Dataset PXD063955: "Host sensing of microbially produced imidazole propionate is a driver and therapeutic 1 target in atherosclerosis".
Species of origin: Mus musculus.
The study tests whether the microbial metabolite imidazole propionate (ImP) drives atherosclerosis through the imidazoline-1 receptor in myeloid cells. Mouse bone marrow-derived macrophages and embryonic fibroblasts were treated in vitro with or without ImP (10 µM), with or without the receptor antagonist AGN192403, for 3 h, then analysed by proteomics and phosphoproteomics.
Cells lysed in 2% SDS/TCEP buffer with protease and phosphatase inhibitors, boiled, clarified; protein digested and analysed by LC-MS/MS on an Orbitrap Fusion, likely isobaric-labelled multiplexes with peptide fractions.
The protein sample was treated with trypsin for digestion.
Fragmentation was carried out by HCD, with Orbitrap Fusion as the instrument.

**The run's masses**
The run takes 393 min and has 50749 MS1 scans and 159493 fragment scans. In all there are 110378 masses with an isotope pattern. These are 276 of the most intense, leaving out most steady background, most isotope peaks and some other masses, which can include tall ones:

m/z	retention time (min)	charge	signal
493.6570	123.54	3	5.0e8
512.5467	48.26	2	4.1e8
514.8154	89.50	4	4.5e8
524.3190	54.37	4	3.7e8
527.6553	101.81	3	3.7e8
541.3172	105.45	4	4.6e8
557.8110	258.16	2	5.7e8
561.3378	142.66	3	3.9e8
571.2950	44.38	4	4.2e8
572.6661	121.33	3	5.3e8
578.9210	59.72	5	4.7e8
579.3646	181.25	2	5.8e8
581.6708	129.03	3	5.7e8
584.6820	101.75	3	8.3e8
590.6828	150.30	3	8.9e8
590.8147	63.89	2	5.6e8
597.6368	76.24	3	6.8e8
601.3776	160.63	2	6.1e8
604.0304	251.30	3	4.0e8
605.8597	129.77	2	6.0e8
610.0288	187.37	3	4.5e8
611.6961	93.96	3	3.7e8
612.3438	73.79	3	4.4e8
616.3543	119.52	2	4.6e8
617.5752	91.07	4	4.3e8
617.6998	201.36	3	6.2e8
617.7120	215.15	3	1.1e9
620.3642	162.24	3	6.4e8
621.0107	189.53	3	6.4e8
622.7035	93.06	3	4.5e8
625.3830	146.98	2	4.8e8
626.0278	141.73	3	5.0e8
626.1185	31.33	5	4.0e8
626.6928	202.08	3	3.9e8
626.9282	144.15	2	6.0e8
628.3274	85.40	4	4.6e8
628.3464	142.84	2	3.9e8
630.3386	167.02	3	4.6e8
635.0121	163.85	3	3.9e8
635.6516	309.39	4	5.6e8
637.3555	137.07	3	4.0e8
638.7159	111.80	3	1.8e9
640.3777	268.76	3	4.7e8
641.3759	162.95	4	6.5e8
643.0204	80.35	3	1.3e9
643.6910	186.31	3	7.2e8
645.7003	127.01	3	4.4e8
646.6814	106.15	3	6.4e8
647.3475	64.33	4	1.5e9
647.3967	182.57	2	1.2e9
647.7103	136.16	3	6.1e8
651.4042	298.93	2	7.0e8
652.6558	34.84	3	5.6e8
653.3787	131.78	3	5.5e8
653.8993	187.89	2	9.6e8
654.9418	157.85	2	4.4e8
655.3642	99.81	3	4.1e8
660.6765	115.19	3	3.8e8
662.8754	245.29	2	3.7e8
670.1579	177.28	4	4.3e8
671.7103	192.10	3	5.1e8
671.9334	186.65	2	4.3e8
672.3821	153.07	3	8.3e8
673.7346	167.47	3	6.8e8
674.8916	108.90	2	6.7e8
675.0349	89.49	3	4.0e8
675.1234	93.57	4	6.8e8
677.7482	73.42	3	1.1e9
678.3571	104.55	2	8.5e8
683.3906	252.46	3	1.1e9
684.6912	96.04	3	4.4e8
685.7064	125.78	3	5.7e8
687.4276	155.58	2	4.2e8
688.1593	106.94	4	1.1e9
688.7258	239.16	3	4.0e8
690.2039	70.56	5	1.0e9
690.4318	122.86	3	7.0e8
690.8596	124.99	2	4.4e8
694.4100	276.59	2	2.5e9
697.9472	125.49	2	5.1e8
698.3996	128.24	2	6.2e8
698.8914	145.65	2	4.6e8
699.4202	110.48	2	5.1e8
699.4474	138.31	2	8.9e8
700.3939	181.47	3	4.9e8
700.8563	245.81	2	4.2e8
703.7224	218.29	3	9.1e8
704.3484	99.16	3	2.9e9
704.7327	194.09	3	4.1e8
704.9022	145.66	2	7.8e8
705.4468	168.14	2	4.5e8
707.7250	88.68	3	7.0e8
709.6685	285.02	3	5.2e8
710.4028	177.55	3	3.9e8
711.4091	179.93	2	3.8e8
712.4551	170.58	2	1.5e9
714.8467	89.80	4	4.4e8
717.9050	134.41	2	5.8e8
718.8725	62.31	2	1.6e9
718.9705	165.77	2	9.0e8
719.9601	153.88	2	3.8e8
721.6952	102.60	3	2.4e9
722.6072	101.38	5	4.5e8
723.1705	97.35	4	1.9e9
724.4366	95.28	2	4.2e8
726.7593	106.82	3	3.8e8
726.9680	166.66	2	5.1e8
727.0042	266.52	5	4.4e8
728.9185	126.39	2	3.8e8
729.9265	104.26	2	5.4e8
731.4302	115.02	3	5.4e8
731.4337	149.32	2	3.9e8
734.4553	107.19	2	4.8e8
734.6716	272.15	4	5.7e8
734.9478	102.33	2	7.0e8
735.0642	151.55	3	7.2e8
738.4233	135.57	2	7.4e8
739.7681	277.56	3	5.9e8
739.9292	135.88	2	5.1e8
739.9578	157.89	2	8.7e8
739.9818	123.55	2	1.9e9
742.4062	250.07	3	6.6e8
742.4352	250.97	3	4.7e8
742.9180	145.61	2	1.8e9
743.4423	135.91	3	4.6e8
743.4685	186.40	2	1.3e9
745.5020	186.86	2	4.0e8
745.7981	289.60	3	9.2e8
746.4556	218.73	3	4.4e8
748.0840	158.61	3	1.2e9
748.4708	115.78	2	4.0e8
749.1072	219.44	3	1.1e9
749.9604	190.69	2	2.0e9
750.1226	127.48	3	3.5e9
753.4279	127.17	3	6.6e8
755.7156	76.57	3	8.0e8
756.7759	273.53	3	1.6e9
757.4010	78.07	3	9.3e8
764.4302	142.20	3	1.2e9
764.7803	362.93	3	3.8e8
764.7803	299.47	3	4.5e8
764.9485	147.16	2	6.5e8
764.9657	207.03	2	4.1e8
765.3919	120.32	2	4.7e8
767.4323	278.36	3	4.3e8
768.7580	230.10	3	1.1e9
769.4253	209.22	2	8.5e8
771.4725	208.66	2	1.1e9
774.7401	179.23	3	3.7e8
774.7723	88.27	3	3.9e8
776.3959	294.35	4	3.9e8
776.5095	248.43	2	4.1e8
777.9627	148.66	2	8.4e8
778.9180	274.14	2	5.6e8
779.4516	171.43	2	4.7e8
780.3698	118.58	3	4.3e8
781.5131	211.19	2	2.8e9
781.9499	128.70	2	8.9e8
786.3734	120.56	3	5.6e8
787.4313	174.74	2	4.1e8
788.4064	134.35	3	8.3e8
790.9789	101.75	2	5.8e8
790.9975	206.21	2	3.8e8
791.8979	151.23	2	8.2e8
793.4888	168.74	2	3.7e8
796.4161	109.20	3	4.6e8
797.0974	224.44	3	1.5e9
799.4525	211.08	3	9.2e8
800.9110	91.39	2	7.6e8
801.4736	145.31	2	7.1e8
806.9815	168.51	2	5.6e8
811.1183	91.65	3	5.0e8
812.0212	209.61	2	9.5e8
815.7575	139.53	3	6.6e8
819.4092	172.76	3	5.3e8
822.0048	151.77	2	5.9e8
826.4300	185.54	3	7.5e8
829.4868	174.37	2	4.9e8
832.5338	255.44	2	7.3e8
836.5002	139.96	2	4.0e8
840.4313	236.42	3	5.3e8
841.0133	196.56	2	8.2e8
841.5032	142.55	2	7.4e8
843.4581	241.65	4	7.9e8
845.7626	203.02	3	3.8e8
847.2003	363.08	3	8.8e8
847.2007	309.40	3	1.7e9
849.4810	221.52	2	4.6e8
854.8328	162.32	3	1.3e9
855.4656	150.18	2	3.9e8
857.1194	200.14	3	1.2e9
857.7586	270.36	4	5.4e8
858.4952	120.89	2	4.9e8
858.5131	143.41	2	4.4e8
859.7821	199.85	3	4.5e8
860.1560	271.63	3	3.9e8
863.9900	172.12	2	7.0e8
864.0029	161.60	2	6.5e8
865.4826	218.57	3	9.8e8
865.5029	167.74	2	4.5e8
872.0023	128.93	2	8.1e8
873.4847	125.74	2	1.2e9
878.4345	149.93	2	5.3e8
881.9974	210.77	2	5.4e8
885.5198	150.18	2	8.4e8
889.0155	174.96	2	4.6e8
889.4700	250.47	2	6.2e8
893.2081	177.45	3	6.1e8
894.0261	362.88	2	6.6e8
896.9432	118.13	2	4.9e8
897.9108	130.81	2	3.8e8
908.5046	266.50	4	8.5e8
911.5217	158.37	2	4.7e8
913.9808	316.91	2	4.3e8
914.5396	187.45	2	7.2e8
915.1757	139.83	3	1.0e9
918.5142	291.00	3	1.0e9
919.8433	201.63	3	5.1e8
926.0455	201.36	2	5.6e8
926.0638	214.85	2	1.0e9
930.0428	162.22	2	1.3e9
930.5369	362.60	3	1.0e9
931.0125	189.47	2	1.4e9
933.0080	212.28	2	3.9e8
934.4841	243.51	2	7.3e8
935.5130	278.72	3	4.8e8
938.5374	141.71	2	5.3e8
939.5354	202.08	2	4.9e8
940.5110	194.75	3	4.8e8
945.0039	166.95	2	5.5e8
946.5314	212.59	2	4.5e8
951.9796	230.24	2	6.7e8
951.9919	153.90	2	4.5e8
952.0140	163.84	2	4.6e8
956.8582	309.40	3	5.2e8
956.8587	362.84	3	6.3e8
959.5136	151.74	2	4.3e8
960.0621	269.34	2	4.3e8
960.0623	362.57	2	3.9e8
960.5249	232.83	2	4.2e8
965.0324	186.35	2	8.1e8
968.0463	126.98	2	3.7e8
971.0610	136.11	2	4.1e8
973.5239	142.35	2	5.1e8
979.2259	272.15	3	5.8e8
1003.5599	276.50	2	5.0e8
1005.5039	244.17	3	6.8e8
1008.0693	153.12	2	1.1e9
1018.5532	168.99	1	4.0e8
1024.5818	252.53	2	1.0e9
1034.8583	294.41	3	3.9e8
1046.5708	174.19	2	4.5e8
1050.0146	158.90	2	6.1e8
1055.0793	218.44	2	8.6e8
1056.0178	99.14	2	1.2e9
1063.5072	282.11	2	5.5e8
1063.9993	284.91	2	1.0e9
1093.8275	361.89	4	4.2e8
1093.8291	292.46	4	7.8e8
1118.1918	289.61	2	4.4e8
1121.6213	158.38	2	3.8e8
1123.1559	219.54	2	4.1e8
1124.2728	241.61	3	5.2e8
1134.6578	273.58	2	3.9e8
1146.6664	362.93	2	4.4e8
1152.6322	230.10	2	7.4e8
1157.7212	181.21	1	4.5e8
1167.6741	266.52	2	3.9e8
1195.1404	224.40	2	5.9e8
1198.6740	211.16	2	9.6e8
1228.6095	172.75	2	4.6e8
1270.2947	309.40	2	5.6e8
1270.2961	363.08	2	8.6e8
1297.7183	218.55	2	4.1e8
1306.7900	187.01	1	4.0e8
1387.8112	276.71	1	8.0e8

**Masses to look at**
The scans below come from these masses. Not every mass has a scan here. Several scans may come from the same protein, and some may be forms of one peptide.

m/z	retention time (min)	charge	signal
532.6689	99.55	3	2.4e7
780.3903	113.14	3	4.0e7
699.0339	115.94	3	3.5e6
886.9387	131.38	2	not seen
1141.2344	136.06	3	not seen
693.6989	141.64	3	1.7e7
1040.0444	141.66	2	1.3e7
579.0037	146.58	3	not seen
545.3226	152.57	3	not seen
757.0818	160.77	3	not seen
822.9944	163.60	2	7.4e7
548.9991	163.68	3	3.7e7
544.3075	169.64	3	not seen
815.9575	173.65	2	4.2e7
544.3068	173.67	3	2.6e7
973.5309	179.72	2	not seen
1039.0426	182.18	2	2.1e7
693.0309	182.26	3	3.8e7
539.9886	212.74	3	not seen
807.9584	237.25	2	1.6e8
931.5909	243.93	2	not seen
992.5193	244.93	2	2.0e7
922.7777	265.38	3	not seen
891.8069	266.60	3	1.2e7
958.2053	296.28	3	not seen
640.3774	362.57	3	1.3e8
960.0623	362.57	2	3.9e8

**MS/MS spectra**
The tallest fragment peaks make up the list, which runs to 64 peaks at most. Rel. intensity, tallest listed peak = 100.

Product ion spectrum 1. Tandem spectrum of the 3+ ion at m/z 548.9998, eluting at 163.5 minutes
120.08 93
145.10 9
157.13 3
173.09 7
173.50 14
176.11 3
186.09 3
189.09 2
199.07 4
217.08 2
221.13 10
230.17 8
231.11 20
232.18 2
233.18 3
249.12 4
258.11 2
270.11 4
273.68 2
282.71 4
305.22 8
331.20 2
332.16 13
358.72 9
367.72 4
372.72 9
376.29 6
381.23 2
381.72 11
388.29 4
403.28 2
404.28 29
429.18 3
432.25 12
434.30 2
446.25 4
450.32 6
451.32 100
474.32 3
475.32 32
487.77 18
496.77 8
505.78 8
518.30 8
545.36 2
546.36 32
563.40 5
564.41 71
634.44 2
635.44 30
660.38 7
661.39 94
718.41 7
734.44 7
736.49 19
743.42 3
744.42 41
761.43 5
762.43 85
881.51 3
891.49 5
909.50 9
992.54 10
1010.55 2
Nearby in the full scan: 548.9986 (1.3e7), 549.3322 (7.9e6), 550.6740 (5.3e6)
Ranked matches:
1. (+304.21)-VAADTFTALK(+304.21), 0.99
Protein: Ras GTPase-activating-like protein IQGAP1 (Iqgap1, Q9JKF1)
Matched peaks:
immonium F: 120.08
TA-CO internal: 145.10
TA internal: 173.09
DT-CO internal: 189.09
DT-H2O internal: 199.07
DT internal: 217.08
TF-CO internal: 221.13
TF-H2O internal: 231.11
TF internal: 249.12
AAD internal: 258.11
y2++: 282.71
cleaved tag: 305.22
a1: 376.29
b1: 404.28
y1-NH3: 434.30
y1: 451.32
b2: 475.32
b3: 546.36
y2: 564.41
y3: 635.44
b4: 661.39
a5: 734.44
y4: 736.49
b5-H2O: 744.42
b5: 762.43
a6: 881.51
b6-H2O: 891.49
b6: 909.50
b7-H2O: 992.54
b7: 1010.55

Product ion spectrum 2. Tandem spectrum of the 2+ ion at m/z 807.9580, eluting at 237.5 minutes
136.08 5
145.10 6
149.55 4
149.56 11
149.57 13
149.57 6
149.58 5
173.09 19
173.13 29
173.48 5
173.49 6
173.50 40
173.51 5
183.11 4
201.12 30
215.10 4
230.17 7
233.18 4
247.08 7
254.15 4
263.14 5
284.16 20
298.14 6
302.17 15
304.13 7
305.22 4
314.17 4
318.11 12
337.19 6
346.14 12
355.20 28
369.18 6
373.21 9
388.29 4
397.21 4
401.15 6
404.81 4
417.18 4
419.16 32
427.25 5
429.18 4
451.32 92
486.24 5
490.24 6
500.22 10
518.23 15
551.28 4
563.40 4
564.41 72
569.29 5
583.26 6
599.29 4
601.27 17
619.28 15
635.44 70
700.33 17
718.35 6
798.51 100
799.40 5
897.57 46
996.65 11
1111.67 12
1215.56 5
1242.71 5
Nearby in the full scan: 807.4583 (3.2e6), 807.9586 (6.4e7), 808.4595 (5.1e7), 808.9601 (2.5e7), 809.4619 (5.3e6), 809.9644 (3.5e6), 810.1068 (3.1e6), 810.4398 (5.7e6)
Ranked matches:
1. TVTAMDVVYALK(+304.21), 0.99
Protein: Histone H4 (H4c1, P62806)
Matched peaks:
immonium Y: 136.08
TA-CO internal: 145.10
TA internal: 173.09
a2: 173.13
b2-H2O: 183.11
b2: 201.12
DV internal: 215.10
MD internal: 247.08
VY internal: 263.14
b3-H2O: 284.16
b3: 302.17
TAM internal: 304.13
cleaved tag: 305.22
DVV internal: 314.17
AMD internal: 318.11
MDV internal: 346.14
b4-H2O: 355.20
b4: 373.21
AMDV internal: 417.18
TAMD internal: 419.16
y1: 451.32
b5-H2O: 486.24
y2: 564.41
b6-H2O: 601.27
b6: 619.28
y3: 635.44
b7-H2O: 700.33
b7: 718.35
y4: 798.51
b8-H2O: 799.40
y5: 897.57
y6: 996.65
y7: 1111.67
y8: 1242.71

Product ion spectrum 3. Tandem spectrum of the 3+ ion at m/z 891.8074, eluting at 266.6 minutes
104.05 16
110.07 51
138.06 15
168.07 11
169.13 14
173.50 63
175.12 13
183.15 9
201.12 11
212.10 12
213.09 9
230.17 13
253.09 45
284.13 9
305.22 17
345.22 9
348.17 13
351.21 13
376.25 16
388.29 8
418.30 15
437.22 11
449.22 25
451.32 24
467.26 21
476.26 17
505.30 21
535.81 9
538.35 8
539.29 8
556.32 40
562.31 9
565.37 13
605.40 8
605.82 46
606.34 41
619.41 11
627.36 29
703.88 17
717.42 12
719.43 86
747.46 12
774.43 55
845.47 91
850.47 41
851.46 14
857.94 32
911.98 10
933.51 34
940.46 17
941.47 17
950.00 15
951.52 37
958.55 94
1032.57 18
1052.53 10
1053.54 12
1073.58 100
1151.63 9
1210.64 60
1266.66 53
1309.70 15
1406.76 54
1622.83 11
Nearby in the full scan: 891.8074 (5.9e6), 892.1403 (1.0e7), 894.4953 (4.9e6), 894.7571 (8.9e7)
Ranked matches:
1. (+304.21)-AETLMTVTDPVHDIAFAPNLGR isolated at M+1, 0.90
Protein: Nucleoporin SEH1 (Seh1l, Q8R2U0)
Matched peaks:
immonium M: 104.05
immonium H: 110.07
y1: 175.12
TV internal: 201.12
PN internal: 212.10
DP internal: 213.09
HD internal: 253.09
cleaved tag: 305.22
y3: 345.22
b1: 376.25
HDIA internal: 437.22
DPVH internal: 449.22
b2: 505.30
y5-NH3: 539.29
y5: 556.32
y11++: 605.82
b3: 606.34
y6: 627.36
y13++: 703.88
b4: 719.43
y7: 774.43
y8: 845.47
b5: 850.47
b13++: 857.94
y17++: 911.98
b6-H2O: 933.51
b15++: 950.00
b6: 951.52
y9: 958.55
b7-H2O: 1032.57
y10: 1073.58
b8: 1151.63
y11: 1210.64
b9: 1266.66
y12: 1309.70
y13: 1406.76
y15: 1622.83

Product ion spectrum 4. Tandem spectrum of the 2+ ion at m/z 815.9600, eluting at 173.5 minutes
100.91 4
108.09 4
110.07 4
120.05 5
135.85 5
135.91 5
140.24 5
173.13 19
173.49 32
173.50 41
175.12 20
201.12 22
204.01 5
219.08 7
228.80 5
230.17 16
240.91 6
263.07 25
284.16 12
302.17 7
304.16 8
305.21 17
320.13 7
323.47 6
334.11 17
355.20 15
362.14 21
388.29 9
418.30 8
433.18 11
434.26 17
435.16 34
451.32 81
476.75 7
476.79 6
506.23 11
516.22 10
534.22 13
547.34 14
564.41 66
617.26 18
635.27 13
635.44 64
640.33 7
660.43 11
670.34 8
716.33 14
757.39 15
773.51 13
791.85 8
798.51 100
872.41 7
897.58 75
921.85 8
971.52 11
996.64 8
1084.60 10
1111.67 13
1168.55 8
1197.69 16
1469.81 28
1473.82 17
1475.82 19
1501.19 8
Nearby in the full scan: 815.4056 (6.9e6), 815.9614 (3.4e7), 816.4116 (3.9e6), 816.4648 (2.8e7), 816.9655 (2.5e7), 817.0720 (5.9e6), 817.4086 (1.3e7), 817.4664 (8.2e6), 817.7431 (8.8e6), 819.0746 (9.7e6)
Compared with scan 2, the neutral mass is about 16.00 Da heavier. The peaks in common include scan 2's b3, y1, y2, y3, y4, y5, y6 and y7. Shifted by that mass: that scan's b6 to 635.27.
Ranked matches:
1. TVTAM(+15.99)DVVYALK(+304.21), 0.99
Protein: Histone H4 (H4c1, P62806)
Matched peaks:
a2: 173.13
b2: 201.12
AM(+15.99) internal: 219.08
M(+15.99)D internal: 263.07
b3-H2O: 284.16
b3: 302.17
cleaved tag: 305.21
TAM(+15.99) internal: 320.13
AM(+15.99)D internal: 334.11
b4-H2O: 355.20
M(+15.99)DV internal: 362.14
AM(+15.99)DV internal: 433.18
TAM(+15.99)D internal: 435.16
y1: 451.32
y2: 564.41
b6-H2O: 617.26
b6: 635.27
y3: 635.44
b7-CH4SO: 670.34
b7-H2O: 716.33
y4: 798.51
y5: 897.58
y6: 996.64
y7: 1111.67

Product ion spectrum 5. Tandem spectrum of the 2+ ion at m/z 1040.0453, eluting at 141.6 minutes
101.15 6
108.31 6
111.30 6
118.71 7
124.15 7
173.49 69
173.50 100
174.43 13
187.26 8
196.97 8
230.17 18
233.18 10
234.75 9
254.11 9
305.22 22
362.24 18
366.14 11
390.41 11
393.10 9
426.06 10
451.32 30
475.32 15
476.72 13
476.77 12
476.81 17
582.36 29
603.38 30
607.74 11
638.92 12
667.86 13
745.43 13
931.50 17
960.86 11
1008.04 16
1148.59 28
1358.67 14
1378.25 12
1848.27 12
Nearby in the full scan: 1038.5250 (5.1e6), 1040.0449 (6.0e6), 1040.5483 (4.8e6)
Ranked matches:
1. (+304.21)-GLQTQNSDWYMK(+304.21), 0.99
Protein: Ras GTPase-activating-like protein IQGAP1 (Iqgap1, Q9JKF1)
Matched peaks:
cleaved tag: 305.22
b1: 362.24
y1: 451.32
b2: 475.32
y2: 582.36
b3: 603.38
y3: 745.43
y4: 931.50
b8: 1148.59

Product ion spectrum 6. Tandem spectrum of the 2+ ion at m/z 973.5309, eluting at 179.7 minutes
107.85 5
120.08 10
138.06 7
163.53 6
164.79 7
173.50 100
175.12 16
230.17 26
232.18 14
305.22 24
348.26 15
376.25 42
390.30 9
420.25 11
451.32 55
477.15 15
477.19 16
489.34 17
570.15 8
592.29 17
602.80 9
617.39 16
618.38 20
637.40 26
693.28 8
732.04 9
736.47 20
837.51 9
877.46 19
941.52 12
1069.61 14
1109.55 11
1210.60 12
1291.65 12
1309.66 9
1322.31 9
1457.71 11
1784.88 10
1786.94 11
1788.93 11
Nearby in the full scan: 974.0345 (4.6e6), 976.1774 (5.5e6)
Ranked matches:
1. (+304.21)-ALESGDMTTVWK(+304.21), 0.99
Protein: Ras GTPase-activating-like protein IQGAP1 (Iqgap1, Q9JKF1)
Matched peaks:
cleaved tag: 305.22
a1: 348.26
b1: 376.25
y1: 451.32
b2: 489.34
b3: 618.38
y2: 637.40
y3: 736.47
y4: 837.51
b6: 877.46
y6: 1069.61
b8: 1109.55
b9: 1210.60
b10-H2O: 1291.65
b10: 1309.66

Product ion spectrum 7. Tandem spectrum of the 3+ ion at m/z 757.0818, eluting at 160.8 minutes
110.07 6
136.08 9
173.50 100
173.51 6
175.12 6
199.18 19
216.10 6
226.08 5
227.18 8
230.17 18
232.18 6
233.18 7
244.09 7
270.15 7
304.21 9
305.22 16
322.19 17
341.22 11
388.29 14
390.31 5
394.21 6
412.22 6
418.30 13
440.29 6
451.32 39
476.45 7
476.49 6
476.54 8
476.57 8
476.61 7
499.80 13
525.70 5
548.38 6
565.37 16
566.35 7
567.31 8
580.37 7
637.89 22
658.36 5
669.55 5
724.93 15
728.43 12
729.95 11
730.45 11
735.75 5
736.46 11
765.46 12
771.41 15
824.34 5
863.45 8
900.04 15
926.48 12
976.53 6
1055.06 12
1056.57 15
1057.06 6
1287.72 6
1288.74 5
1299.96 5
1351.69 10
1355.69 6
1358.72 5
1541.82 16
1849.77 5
Ranked matches:
1. (+304.21)-IFYPETTDIYDRK(+304.21), 0.99
Protein: Ras GTPase-activating-like protein IQGAP1 (Iqgap1, Q9JKF1)
Matched peaks:
immonium Y: 136.08
y2++: 304.21
cleaved tag: 305.22
a1: 390.31
b1: 418.30
y1: 451.32
y5++: 499.80
b2: 565.37
y8++: 658.36
b3: 728.43
y10++: 771.41
y12++: 926.48
y10: 1541.82

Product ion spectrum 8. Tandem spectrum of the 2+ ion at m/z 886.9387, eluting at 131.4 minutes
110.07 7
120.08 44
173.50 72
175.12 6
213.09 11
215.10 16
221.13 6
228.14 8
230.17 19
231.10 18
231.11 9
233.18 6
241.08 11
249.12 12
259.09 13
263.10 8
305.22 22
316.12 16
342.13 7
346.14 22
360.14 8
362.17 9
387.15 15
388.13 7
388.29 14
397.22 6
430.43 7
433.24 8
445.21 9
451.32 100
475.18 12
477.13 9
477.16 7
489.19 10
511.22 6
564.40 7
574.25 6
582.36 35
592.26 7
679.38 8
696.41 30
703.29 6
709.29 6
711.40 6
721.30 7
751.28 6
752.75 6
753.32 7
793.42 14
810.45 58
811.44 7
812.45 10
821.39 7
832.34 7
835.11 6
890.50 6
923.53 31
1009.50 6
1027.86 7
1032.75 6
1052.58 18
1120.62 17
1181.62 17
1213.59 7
Ranked matches:
1. VDFTEEEINNMK(+304.21), 0.99
Protein: Ras GTPase-activating-like protein IQGAP1 (Iqgap1, Q9JKF1)
Matched peaks:
immonium F: 120.08
TE-H2O internal: 213.09
b2: 215.10
FT-CO internal: 221.13
IN internal: 228.14
TE internal: 231.10
FT-H2O internal: 231.11
EE-H2O internal: 241.08
FT internal: 249.12
EE internal: 259.09
DF internal: 263.10
cleaved tag: 305.22
NNM internal: 360.14
b3: 362.17
EEE internal: 388.13
b4-H2O: 445.21
y1: 451.32
TEEE internal: 489.19
b5-H2O: 574.25
y2: 582.36
b5: 592.26
y3-NH3: 679.38
y3: 696.41
b6-H2O: 703.29
b6: 721.30
y4-NH3: 793.42
y4: 810.45
b7-H2O: 832.34
y5: 923.53
y6: 1052.58
y7: 1181.62

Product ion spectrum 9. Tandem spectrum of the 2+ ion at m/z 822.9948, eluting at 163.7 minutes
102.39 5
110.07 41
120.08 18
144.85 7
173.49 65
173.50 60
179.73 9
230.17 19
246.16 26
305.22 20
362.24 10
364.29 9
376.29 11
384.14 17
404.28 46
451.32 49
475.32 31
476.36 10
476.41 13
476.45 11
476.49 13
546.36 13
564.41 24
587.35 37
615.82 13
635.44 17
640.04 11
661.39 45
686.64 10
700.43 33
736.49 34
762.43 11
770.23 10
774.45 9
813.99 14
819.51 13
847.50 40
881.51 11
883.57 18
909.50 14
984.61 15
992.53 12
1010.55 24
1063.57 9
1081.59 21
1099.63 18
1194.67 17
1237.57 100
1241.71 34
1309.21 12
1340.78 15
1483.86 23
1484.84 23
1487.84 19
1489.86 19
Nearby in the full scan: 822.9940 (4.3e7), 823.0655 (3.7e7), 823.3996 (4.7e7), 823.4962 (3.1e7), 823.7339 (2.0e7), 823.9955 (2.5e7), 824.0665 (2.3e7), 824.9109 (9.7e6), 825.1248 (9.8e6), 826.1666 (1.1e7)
The same neutral mass as scan 1, at another charge and at about the same time. The peaks in common include scan 1's b4, b5, b6, b7, y1, y2, y3 and y4.
Ranked matches:
1. (+304.21)-VAADTFTALK(+304.21), 0.99
Protein: Ras GTPase-activating-like protein IQGAP1 (Iqgap1, Q9JKF1)
Matched peaks:
immonium F: 120.08
cleaved tag: 305.22
a1: 376.29
b1: 404.28
y1: 451.32
b2: 475.32
b3: 546.36
y2: 564.41
y3: 635.44
b4: 661.39
y4: 736.49
b5: 762.43
prec-H2O++: 813.99
a6: 881.51
y5: 883.57
b6: 909.50
y6: 984.61
b7-H2O: 992.53
b7: 1010.55
b8: 1081.59
y7: 1099.63
b9: 1194.67
y9: 1241.71
Probable second peptide in the scan: (+304.21)-GPQLFHMDPSGTFVQC(+57.02)DAR/3 at m/z 823.06, with y2 246.16, b3 587.35, b4 700.43, b5 847.50, y11 1237.57

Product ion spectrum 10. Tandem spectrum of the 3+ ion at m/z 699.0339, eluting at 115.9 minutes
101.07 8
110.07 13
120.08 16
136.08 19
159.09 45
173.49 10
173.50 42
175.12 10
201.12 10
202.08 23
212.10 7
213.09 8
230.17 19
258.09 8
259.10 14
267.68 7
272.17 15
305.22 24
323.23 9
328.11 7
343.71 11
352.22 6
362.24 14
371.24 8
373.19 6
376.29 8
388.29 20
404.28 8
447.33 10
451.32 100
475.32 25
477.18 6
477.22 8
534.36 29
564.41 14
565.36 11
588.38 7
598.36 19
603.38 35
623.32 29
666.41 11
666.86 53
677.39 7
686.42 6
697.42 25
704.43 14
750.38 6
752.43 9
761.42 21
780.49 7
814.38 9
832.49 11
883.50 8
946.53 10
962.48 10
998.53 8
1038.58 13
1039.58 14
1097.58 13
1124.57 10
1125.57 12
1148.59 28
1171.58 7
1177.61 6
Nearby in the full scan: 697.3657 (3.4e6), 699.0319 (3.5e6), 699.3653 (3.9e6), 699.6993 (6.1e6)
Compared with scan 5, this peptide measures about 16.00 Da heavier. Shared peaks include that scan's b1, b2, b3, b8 and y1. Shifted by that mass: scan 5's y2 to 598.36, y3 to 761.42.
Ranked matches:
1. (+304.21)-GLQTQNSDWYM(+15.99)K(+304.21), 0.99
Protein: Ras GTPase-activating-like protein IQGAP1 (Iqgap1, Q9JKF1)
Matched peaks:
immonium Q: 101.07
immonium Y: 136.08
immonium W: 159.09
cleaved tag: 305.22
b1: 362.24
a2: 447.33
y1: 451.32
b2: 475.32
y2-CH4SO: 534.36
y2: 598.36
b3: 603.38
b4-H2O: 686.42
y3-CH4SO: 697.42
b4: 704.43
y3: 761.42
b5: 832.49
y4-CH4SO: 883.50
b6: 946.53
y5-CH4SO: 998.53
b8: 1148.59

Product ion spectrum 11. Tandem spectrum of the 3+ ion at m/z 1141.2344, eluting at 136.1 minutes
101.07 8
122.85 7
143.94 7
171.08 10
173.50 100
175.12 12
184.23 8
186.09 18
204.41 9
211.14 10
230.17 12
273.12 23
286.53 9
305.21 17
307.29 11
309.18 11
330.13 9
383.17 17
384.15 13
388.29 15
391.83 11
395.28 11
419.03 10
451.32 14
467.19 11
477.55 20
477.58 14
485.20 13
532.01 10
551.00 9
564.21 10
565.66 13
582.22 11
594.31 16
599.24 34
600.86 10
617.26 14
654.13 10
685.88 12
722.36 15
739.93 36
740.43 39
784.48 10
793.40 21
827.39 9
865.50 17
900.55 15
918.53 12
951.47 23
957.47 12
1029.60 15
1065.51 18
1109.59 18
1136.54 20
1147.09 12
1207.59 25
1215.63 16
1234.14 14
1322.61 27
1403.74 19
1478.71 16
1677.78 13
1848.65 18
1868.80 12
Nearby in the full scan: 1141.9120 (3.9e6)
Ranked matches:
1. QSGQTDPLQK(+304.21)EEVQAGVDAANSAAQQYQR, 0.99
Protein: Ras GTPase-activating-like protein IQGAP1 (Iqgap1, Q9JKF1)
Matched peaks:
a1: 101.07
y1: 175.12
b3: 273.12
cleaved tag: 305.21
b4-H2O: 383.17
b4-NH3: 384.15
b5-NH3: 485.20
y4: 594.31
b6-H2O: 599.24
b6: 617.26
y5: 722.36
y6: 793.40
b8: 827.39
PLQK(+304.21)E internal: 900.55
y8: 951.47
PLQK(+304.21)EE internal: 1029.60
y9: 1065.51
y10: 1136.54
y11: 1207.59
y20++: 1234.14
y12: 1322.61
y14: 1478.71
y16: 1677.78

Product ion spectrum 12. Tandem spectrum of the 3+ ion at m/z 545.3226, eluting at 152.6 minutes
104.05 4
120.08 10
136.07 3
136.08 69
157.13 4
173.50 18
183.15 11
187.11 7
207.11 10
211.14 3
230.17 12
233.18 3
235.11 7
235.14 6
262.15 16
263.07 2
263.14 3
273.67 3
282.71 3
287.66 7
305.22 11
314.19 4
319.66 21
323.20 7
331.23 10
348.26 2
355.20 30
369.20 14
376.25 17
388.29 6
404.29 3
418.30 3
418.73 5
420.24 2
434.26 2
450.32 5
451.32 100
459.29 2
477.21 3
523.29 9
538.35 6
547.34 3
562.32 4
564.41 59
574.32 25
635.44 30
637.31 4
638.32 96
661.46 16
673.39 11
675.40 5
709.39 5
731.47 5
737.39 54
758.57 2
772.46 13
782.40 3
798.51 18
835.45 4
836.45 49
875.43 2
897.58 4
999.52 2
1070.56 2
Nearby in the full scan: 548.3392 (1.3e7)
Against scan 4, this peptide measures about 3.04 Da heavier. Shared peaks include that scan's y1, y2, y3, y4 and y5. Moved by the same mass: scan 4's b6 to 638.32 (b3 here).
Ranked matches:
1. (+304.21)-AM(+15.99)DVVYALK(+304.21), 0.99
Protein: Histone H4 (H4c1, P62806)
Matched peaks:
immonium M: 104.05
immonium Y: 136.08
YA-CO internal: 207.11
YA internal: 235.11
VY-CO internal: 235.14
M(+15.99)D internal: 263.07
VY internal: 263.14
y2++: 282.71
cleaved tag: 305.22
a1: 348.26
b1: 376.25
y8+++: 420.24
y1: 451.32
b2-CH4SO: 459.29
b2: 523.29
y2: 564.41
b3-CH4SO: 574.32
y3: 635.44
b3: 638.32
b4-CH4SO: 673.39
a4: 709.39
b4: 737.39
b5-CH4SO: 772.46
y4: 798.51
b5: 836.45
y5: 897.58
b6: 999.52
b7: 1070.56

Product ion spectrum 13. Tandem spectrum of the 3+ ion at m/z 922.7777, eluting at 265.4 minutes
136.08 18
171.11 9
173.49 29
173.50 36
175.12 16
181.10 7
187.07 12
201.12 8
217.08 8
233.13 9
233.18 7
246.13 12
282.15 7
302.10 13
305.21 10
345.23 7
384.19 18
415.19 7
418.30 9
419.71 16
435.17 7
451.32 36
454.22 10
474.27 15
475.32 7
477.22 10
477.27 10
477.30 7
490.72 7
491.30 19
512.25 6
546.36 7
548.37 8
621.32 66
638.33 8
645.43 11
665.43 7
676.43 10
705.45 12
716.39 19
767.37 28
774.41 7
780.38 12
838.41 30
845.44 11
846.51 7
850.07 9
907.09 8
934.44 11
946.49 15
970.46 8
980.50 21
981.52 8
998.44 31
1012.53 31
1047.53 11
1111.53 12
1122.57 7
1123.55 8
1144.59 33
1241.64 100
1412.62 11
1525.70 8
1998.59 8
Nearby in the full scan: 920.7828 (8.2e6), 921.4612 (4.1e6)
Ranked matches:
1. (+304.21)-WM(+15.99)EAC(+57.02)LGEDLPPTTELEEGLR, 0.99
Protein: Ras GTPase-activating-like protein IQGAP1 (Iqgap1, Q9JKF1)
Matched peaks:
LG internal: 171.11
y1: 175.12
GE internal: 187.07
GED internal: 302.10
cleaved tag: 305.21
y3: 345.23
LGED internal: 415.19
y4: 474.27
b1: 491.30
y11++: 621.32
b2: 638.33
y6: 716.39
b3: 767.37
b4-CH4SO: 774.41
b4: 838.41
y7: 845.44
b5-CH4SO: 934.44
y8: 946.49
b5: 998.44
y9: 1047.53
b6: 1111.53
y10: 1144.59
y11: 1241.64
b9: 1412.62
b10: 1525.70

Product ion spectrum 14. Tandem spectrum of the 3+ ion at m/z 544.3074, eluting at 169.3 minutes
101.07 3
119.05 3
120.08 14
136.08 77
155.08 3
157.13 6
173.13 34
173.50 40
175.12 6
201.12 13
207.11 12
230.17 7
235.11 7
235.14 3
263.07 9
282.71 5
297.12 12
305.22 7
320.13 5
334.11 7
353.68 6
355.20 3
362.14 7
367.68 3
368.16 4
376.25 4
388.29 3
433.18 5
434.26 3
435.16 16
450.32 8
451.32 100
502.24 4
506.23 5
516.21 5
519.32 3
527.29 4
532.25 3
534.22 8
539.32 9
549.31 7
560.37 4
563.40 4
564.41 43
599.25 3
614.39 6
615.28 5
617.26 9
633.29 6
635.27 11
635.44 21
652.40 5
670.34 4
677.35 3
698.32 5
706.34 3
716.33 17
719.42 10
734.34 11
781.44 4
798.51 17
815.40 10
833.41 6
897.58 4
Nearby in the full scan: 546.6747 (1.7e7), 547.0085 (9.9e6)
The same neutral mass as scan 4, at another charge, but 4 min earlier. Shared peaks include that scan's b2, b6, y1, y2, y3, y4 and y5.
Ranked matches:
1. TVTAM(+15.99)DVVYALK(+304.21), 0.99
Protein: Histone H4 (H4c1, P62806)
Matched peaks:
immonium Y: 136.08
a2: 173.13
b2: 201.12
YA-CO internal: 207.11
YA internal: 235.11
M(+15.99)D internal: 263.07
y2++: 282.71
cleaved tag: 305.22
TAM(+15.99) internal: 320.13
AM(+15.99)D internal: 334.11
b4-H2O: 355.20
M(+15.99)DV internal: 362.14
AM(+15.99)DV internal: 433.18
TAM(+15.99)D internal: 435.16
y1: 451.32
b5-H2O: 502.24
y2: 564.41
b6-H2O: 617.26
b6: 635.27
y3: 635.44
b7-CH4SO: 670.34
a7: 706.34
b7-H2O: 716.33
b7: 734.34
y4: 798.51
b8-H2O: 815.40
b8: 833.41
y5: 897.58

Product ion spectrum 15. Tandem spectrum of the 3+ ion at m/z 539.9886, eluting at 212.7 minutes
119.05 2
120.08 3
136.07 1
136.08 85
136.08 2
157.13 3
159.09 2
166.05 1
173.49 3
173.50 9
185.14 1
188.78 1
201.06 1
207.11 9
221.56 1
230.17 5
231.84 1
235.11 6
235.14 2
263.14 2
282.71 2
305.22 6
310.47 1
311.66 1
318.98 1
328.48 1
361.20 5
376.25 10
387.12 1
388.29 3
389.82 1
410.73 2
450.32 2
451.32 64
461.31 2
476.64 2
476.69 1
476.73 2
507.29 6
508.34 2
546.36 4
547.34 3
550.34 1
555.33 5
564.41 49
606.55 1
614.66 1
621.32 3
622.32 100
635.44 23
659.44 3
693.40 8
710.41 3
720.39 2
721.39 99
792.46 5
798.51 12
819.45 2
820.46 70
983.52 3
Relative to scan 2, the neutral mass is about 3.04 Da heavier. The peaks in common include scan 2's y1, y2, y3 and y4. Shifted by that mass: that scan's b4 to 376.25 (b1 here), b6 to 622.32 (b3 here), b7 to 721.39 (b4 here).
Ranked matches:
1. (+304.21)-AMDVVYALK(+304.21), 0.99
Protein: Histone H4 (H4c1, P62806)
Matched peaks:
immonium Y: 136.08
YA-CO internal: 207.11
YA internal: 235.11
VY-CO internal: 235.14
VY internal: 263.14
y2++: 282.71
cleaved tag: 305.22
b1: 376.25
y1: 451.32
b2: 507.29
y2: 564.41
b3: 622.32
y3: 635.44
a4: 693.40
b4: 721.39
a5: 792.46
y4: 798.51
b5: 820.46
b6: 983.52

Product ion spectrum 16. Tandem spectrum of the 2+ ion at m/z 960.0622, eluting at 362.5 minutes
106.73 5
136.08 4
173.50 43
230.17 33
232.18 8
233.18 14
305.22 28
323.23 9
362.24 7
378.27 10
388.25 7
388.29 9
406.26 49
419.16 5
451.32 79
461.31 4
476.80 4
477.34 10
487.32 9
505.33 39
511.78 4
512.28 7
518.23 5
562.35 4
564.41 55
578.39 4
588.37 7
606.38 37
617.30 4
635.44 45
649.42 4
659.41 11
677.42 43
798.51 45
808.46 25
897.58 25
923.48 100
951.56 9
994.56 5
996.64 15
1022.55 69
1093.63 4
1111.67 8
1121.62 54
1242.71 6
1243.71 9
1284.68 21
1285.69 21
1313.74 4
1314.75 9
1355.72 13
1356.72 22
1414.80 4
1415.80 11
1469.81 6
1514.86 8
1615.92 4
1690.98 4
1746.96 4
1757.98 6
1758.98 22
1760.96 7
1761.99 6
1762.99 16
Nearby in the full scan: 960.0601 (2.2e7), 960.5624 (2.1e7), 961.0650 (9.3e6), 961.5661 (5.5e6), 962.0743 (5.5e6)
Against scan 2, this peptide measures about 304.21 Da heavier. Recurring here: scan 2's y1, y2, y3, y4, y5, y6, y7 and y8. Shifted by that mass: that scan's b2 to 505.33, b3 to 606.38, b4 to 677.42, b6 to 923.48, b7 to 1022.55.
Ranked matches:
1. (+304.21)-TVTAMDVVYALK(+304.21), 0.99
Protein: Histone H4 (H4c1, P62806)
Matched peaks:
immonium Y: 136.08
cleaved tag: 305.22
a1: 378.27
b1: 406.26
TAMD internal: 419.16
y1: 451.32
a2: 477.34
b2-H2O: 487.32
b2: 505.33
y2: 564.41
a3: 578.39
b3-H2O: 588.37
b3: 606.38
y3: 635.44
a4: 649.42
b4-H2O: 659.41
b4: 677.42
y4: 798.51
b5: 808.46
y5: 897.58
b6: 923.48
a7: 994.56
y6: 996.64
b7: 1022.55
a8: 1093.63
y7: 1111.67
b8: 1121.62
y8: 1242.71
y8 isotope: 1243.71
b9: 1284.68
b9 isotope: 1285.69
y9: 1313.74
b10: 1355.72
y10: 1414.80

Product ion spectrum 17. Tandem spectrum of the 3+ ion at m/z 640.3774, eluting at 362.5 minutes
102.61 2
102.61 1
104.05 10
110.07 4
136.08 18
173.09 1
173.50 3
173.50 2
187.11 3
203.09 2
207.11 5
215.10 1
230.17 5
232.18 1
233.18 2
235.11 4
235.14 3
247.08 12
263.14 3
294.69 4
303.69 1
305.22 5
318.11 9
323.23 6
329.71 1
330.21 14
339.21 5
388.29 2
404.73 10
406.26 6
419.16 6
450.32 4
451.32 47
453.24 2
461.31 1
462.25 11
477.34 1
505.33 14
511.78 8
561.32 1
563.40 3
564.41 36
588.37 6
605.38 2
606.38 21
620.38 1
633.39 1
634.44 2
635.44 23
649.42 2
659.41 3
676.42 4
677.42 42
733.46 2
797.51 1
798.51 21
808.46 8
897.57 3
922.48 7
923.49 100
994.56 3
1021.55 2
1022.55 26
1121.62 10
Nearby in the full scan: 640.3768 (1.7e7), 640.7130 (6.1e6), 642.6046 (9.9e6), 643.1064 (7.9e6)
Same neutral mass as scan 16, in a different charge state and at about the same time. Recurring here: that scan's b6, b7, b8, y1, y2, y3, y4 and y5.
Ranked matches:
1. (+304.21)-TVTAMDVVYALK(+304.21), 0.99
Protein: Histone H4 (H4c1, P62806)
Matched peaks:
immonium M: 104.05
immonium Y: 136.08
TA internal: 173.09
DV-CO internal: 187.11
AM internal: 203.09
YA-CO internal: 207.11
DV internal: 215.10
YA internal: 235.11
VY-CO internal: 235.14
MD internal: 247.08
VY internal: 263.14
cleaved tag: 305.22
AMD internal: 318.11
b1: 406.26
TAMD internal: 419.16
y1: 451.32
a2: 477.34
b2: 505.33
y2: 564.41
b3-H2O: 588.37
b3: 606.38
y3: 635.44
a4: 649.42
b4-H2O: 659.41
b4: 677.42
y4: 798.51
b5: 808.46
y5: 897.57
b6: 923.49
a7: 994.56
b7: 1022.55
b8: 1121.62

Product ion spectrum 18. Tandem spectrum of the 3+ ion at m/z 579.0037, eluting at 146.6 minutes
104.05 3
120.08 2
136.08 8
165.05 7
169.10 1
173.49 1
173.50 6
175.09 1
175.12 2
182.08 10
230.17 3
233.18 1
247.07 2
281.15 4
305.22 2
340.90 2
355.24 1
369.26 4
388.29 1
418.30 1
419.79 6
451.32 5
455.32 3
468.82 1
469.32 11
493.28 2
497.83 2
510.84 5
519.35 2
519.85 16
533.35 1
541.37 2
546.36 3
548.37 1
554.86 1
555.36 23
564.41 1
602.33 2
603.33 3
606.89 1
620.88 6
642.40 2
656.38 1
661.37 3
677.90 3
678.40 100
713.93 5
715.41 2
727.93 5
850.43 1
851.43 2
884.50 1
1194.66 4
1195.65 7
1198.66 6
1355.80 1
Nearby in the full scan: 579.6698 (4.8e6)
Ranked matches:
1. (+304.21)-K(+304.21)TVTAMDVVY, 0.99
Protein: Histone H4 (H4c1, P62806)
Matched peaks:
immonium M: 104.05
immonium Y: 136.08
y1: 182.08
MD internal: 247.07
y2: 281.15
cleaved tag: 305.22
b1++: 369.26
b2++: 419.79
b3++: 469.32
b4-H2O++: 510.84
b4++: 519.85
b5-H2O++: 546.36
b5++: 555.36
b6++: 620.88
b7++: 678.40
b8++: 727.93
b7: 1355.80

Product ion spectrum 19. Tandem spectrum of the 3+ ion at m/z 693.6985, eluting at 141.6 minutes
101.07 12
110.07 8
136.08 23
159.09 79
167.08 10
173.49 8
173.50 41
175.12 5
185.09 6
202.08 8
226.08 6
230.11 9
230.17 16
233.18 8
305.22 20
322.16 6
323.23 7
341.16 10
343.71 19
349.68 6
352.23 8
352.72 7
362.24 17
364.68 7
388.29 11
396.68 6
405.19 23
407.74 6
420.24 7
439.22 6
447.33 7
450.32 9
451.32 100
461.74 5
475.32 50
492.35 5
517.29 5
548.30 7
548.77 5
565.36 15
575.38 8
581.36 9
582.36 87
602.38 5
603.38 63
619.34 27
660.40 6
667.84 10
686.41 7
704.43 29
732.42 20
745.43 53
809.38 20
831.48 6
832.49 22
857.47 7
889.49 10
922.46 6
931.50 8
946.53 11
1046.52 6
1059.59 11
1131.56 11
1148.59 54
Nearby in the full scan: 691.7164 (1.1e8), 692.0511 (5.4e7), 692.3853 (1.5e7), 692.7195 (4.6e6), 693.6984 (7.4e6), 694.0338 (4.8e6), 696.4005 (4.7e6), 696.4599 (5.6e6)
The same neutral mass as scan 5, at another charge and at about the same time. Shared peaks include that scan's b1, b2, b3, b8, y1, y2, y3 and y4.
Ranked matches:
1. (+304.21)-GLQTQNSDWYMK(+304.21), 0.99
Protein: Ras GTPase-activating-like protein IQGAP1 (Iqgap1, Q9JKF1)
Matched peaks:
immonium Q: 101.07
immonium Y: 136.08
immonium W: 159.09
NS internal: 202.08
QT internal: 230.11
cleaved tag: 305.22
b1: 362.24
a2: 447.33
y1: 451.32
b2: 475.32
a3: 575.38
y2: 582.36
b3: 603.38
b4-H2O: 686.41
b4: 704.43
y3: 745.43
b5: 832.49
y4: 931.50
b6: 946.53
y5: 1046.52
b8-NH3: 1131.56
b8: 1148.59

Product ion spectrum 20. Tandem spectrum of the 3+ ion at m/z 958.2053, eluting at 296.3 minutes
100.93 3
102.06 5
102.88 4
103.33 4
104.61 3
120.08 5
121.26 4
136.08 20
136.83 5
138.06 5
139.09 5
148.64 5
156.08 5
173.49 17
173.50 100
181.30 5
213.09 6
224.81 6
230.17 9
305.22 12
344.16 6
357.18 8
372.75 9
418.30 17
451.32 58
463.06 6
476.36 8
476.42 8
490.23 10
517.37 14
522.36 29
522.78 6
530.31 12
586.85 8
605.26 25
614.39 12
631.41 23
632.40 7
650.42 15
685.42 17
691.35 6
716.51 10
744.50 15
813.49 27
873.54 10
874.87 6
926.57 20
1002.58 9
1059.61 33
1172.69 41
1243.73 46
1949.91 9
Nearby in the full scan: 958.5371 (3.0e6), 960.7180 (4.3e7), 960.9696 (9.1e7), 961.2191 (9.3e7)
Ranked matches:
1. (+304.21)-LVNLEEGLAPTYQDVLYQAK(+304.21), 0.99
Protein: Ras GTPase-activating-like protein IQGAP1 (Iqgap1, Q9JKF1)
Matched peaks:
immonium E: 102.06
immonium Y: 136.08
cleaved tag: 305.22
NLE internal: 357.18
b1: 418.30
y1: 451.32
PTYQ internal: 490.23
b2: 517.37
y2: 522.36
PTYQD internal: 605.26
b3-NH3: 614.39
b3: 631.41
y3: 650.42
a4: 716.51
b4: 744.50
y4: 813.49
b5: 873.54
y5: 926.57
b6: 1002.58
b7: 1059.61
b8: 1172.69
b9: 1243.73

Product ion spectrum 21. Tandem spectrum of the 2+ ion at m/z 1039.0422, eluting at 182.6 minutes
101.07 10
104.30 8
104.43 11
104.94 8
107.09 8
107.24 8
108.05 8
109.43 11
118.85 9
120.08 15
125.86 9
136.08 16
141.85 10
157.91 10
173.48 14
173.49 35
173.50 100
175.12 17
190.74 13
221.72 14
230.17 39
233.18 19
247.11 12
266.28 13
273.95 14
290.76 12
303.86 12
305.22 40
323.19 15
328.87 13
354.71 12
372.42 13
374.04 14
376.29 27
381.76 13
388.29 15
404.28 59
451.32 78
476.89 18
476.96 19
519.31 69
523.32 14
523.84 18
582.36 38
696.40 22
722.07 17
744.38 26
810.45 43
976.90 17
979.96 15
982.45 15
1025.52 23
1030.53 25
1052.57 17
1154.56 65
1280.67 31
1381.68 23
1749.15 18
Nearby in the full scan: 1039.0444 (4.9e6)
Relative to scan 8, the neutral mass is about 304.21 Da heavier. Shared peaks include scan 8's y1, y2, y3, y4 and y6. Moved by the same mass: scan 8's b2 to 519.31, b6 to 1025.52.
Ranked matches:
1. (+304.21)-VDFTEEEINNMK(+304.21), 0.99
Protein: Ras GTPase-activating-like protein IQGAP1 (Iqgap1, Q9JKF1)
Matched peaks:
immonium F: 120.08
cleaved tag: 305.22
a1: 376.29
b1: 404.28
y1: 451.32
b2: 519.31
y2: 582.36
y3: 696.40
y4: 810.45
b6: 1025.52
prec-NH3++: 1030.53
y6: 1052.57
b7: 1154.56
b9: 1381.68

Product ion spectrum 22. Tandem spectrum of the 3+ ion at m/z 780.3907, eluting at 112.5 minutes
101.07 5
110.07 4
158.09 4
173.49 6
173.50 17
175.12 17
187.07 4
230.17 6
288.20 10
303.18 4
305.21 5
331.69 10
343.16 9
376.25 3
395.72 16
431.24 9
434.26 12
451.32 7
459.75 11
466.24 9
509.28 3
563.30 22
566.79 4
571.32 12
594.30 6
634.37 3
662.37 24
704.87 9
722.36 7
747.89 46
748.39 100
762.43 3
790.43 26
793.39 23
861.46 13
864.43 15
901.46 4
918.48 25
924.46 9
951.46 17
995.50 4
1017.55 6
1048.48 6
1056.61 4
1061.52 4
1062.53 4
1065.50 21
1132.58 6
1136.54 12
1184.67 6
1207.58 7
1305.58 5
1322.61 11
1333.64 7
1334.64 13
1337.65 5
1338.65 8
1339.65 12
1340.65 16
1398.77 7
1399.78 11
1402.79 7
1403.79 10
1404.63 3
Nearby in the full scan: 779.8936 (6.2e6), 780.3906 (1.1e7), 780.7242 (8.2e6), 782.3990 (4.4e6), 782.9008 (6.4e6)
Compared with scan 11, the neutral mass is about 1082.53 Da lighter. Recurring here: that scan's y4, y5, y6, y8, y9, y10, y11 and y12.
Ranked matches:
1. (+304.21)-EEVQAGVDAANSAAQQYQR, 0.99
Protein: Ras GTPase-activating-like protein IQGAP1 (Iqgap1, Q9JKF1)
Matched peaks:
immonium Q: 101.07
y1-NH3: 158.09
y1: 175.12
DA internal: 187.07
y2: 303.18
cleaved tag: 305.21
AGVD internal: 343.16
b1: 434.26
y3: 466.24
b2: 563.30
y4: 594.30
a3: 634.37
b3: 662.37
y5: 722.36
a4: 762.43
b4: 790.43
y6: 793.39
b5: 861.46
y7: 864.43
b6-NH3: 901.46
b6: 918.48
y8: 951.46
b7: 1017.55
y9-NH3: 1048.48
y9: 1065.50
b8: 1132.58
y10: 1136.54
y11: 1207.58
y12-NH3: 1305.58
y12: 1322.61

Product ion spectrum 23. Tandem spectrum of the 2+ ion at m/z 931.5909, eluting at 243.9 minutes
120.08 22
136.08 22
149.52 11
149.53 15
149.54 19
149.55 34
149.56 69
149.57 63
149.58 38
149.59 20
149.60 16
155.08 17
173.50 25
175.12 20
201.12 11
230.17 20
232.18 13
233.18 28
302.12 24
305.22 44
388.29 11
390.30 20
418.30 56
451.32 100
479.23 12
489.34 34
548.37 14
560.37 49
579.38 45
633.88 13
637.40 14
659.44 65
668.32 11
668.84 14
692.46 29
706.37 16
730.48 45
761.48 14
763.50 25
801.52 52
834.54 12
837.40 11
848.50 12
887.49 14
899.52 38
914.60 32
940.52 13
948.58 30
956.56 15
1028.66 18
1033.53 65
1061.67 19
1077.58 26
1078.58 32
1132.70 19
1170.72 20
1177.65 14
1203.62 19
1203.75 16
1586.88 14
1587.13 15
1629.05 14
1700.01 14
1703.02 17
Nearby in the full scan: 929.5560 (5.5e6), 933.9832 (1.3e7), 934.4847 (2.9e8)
Ranked matches:
1. (+304.21)-LAAVAAINAAIQK(+304.21), 0.99
Protein: Ras GTPase-activating-like protein IQGAP1 (Iqgap1, Q9JKF1)
Matched peaks:
cleaved tag: 305.22
a1: 390.30
b1: 418.30
y1: 451.32
b2: 489.34
b3: 560.37
y2: 579.38
b4: 659.44
y3: 692.46
b5: 730.48
y4: 763.50
b6: 801.52
y5: 834.54
b7: 914.60
y6: 948.58
b8: 1028.66
y7: 1061.67
y8: 1132.70
b10: 1170.72
y9: 1203.75

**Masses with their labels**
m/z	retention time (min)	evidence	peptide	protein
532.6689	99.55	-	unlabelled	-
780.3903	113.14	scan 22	(+304.21)-EEVQAGVDAANSAAQQYQR	Iqgap1
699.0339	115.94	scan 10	(+304.21)-GLQTQNSDWYM(+15.99)K(+304.21)	Iqgap1
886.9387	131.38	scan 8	VDFTEEEINNMK(+304.21)	Iqgap1
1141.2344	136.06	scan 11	QSGQTDPLQK(+304.21)EEVQAGVDAANSAAQQYQR	Iqgap1
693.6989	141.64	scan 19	(+304.21)-GLQTQNSDWYMK(+304.21)	Iqgap1
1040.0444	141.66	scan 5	(+304.21)-GLQTQNSDWYMK(+304.21)	Iqgap1
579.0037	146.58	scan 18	(+304.21)-K(+304.21)TVTAMDVVY	H4c1
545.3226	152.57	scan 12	(+304.21)-AM(+15.99)DVVYALK(+304.21)	H4c1
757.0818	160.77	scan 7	(+304.21)-IFYPETTDIYDRK(+304.21)	Iqgap1
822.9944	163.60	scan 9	(+304.21)-VAADTFTALK(+304.21)	Iqgap1
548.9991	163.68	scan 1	(+304.21)-VAADTFTALK(+304.21)	Iqgap1
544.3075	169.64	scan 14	TVTAM(+15.99)DVVYALK(+304.21)	H4c1
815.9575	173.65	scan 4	TVTAM(+15.99)DVVYALK(+304.21)	H4c1
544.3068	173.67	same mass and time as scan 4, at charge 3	TVTAM(+15.99)DVVYALK(+304.21)	H4c1
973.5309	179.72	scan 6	(+304.21)-ALESGDMTTVWK(+304.21)	Iqgap1
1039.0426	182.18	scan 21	(+304.21)-VDFTEEEINNMK(+304.21)	Iqgap1
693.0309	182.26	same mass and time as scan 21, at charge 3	(+304.21)-VDFTEEEINNMK(+304.21)	Iqgap1
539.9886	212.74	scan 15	(+304.21)-AMDVVYALK(+304.21)	H4c1
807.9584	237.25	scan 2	TVTAMDVVYALK(+304.21)	H4c1
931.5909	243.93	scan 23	(+304.21)-LAAVAAINAAIQK(+304.21)	Iqgap1
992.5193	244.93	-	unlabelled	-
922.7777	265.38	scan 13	(+304.21)-WM(+15.99)EAC(+57.02)LGEDLPPTTELEEGLR	Iqgap1
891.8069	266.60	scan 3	(+304.21)-AETLMTVTDPVHDIAFAPNLGR isolated at M+1	Seh1l
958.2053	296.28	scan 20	(+304.21)-LVNLEEGLAPTYQDVLYQAK(+304.21)	Iqgap1
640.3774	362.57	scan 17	(+304.21)-TVTAMDVVYALK(+304.21)	H4c1
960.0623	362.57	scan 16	(+304.21)-TVTAMDVVYALK(+304.21)	H4c1

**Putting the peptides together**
- Scans 1, 5, 6, 7, 8, 9, 10, 11, 13, 19, 20, 21, 22 and 23: 10 peptides of Ras GTPase-activating-like protein IQGAP1 (Iqgap1, Q9JKF1). These scans cover residues 53-73, 131-143, 175-186, 232-241, 247-266, 337-348, 359-387, 389-401 and 466-477 of its 1657 residues.
- Scans 2, 4, 12, 14, 15, 16, 17 and 18: 3 peptides of Histone H4 (H4c1, P62806). These scans cover residues 80-92 of its 103 residues.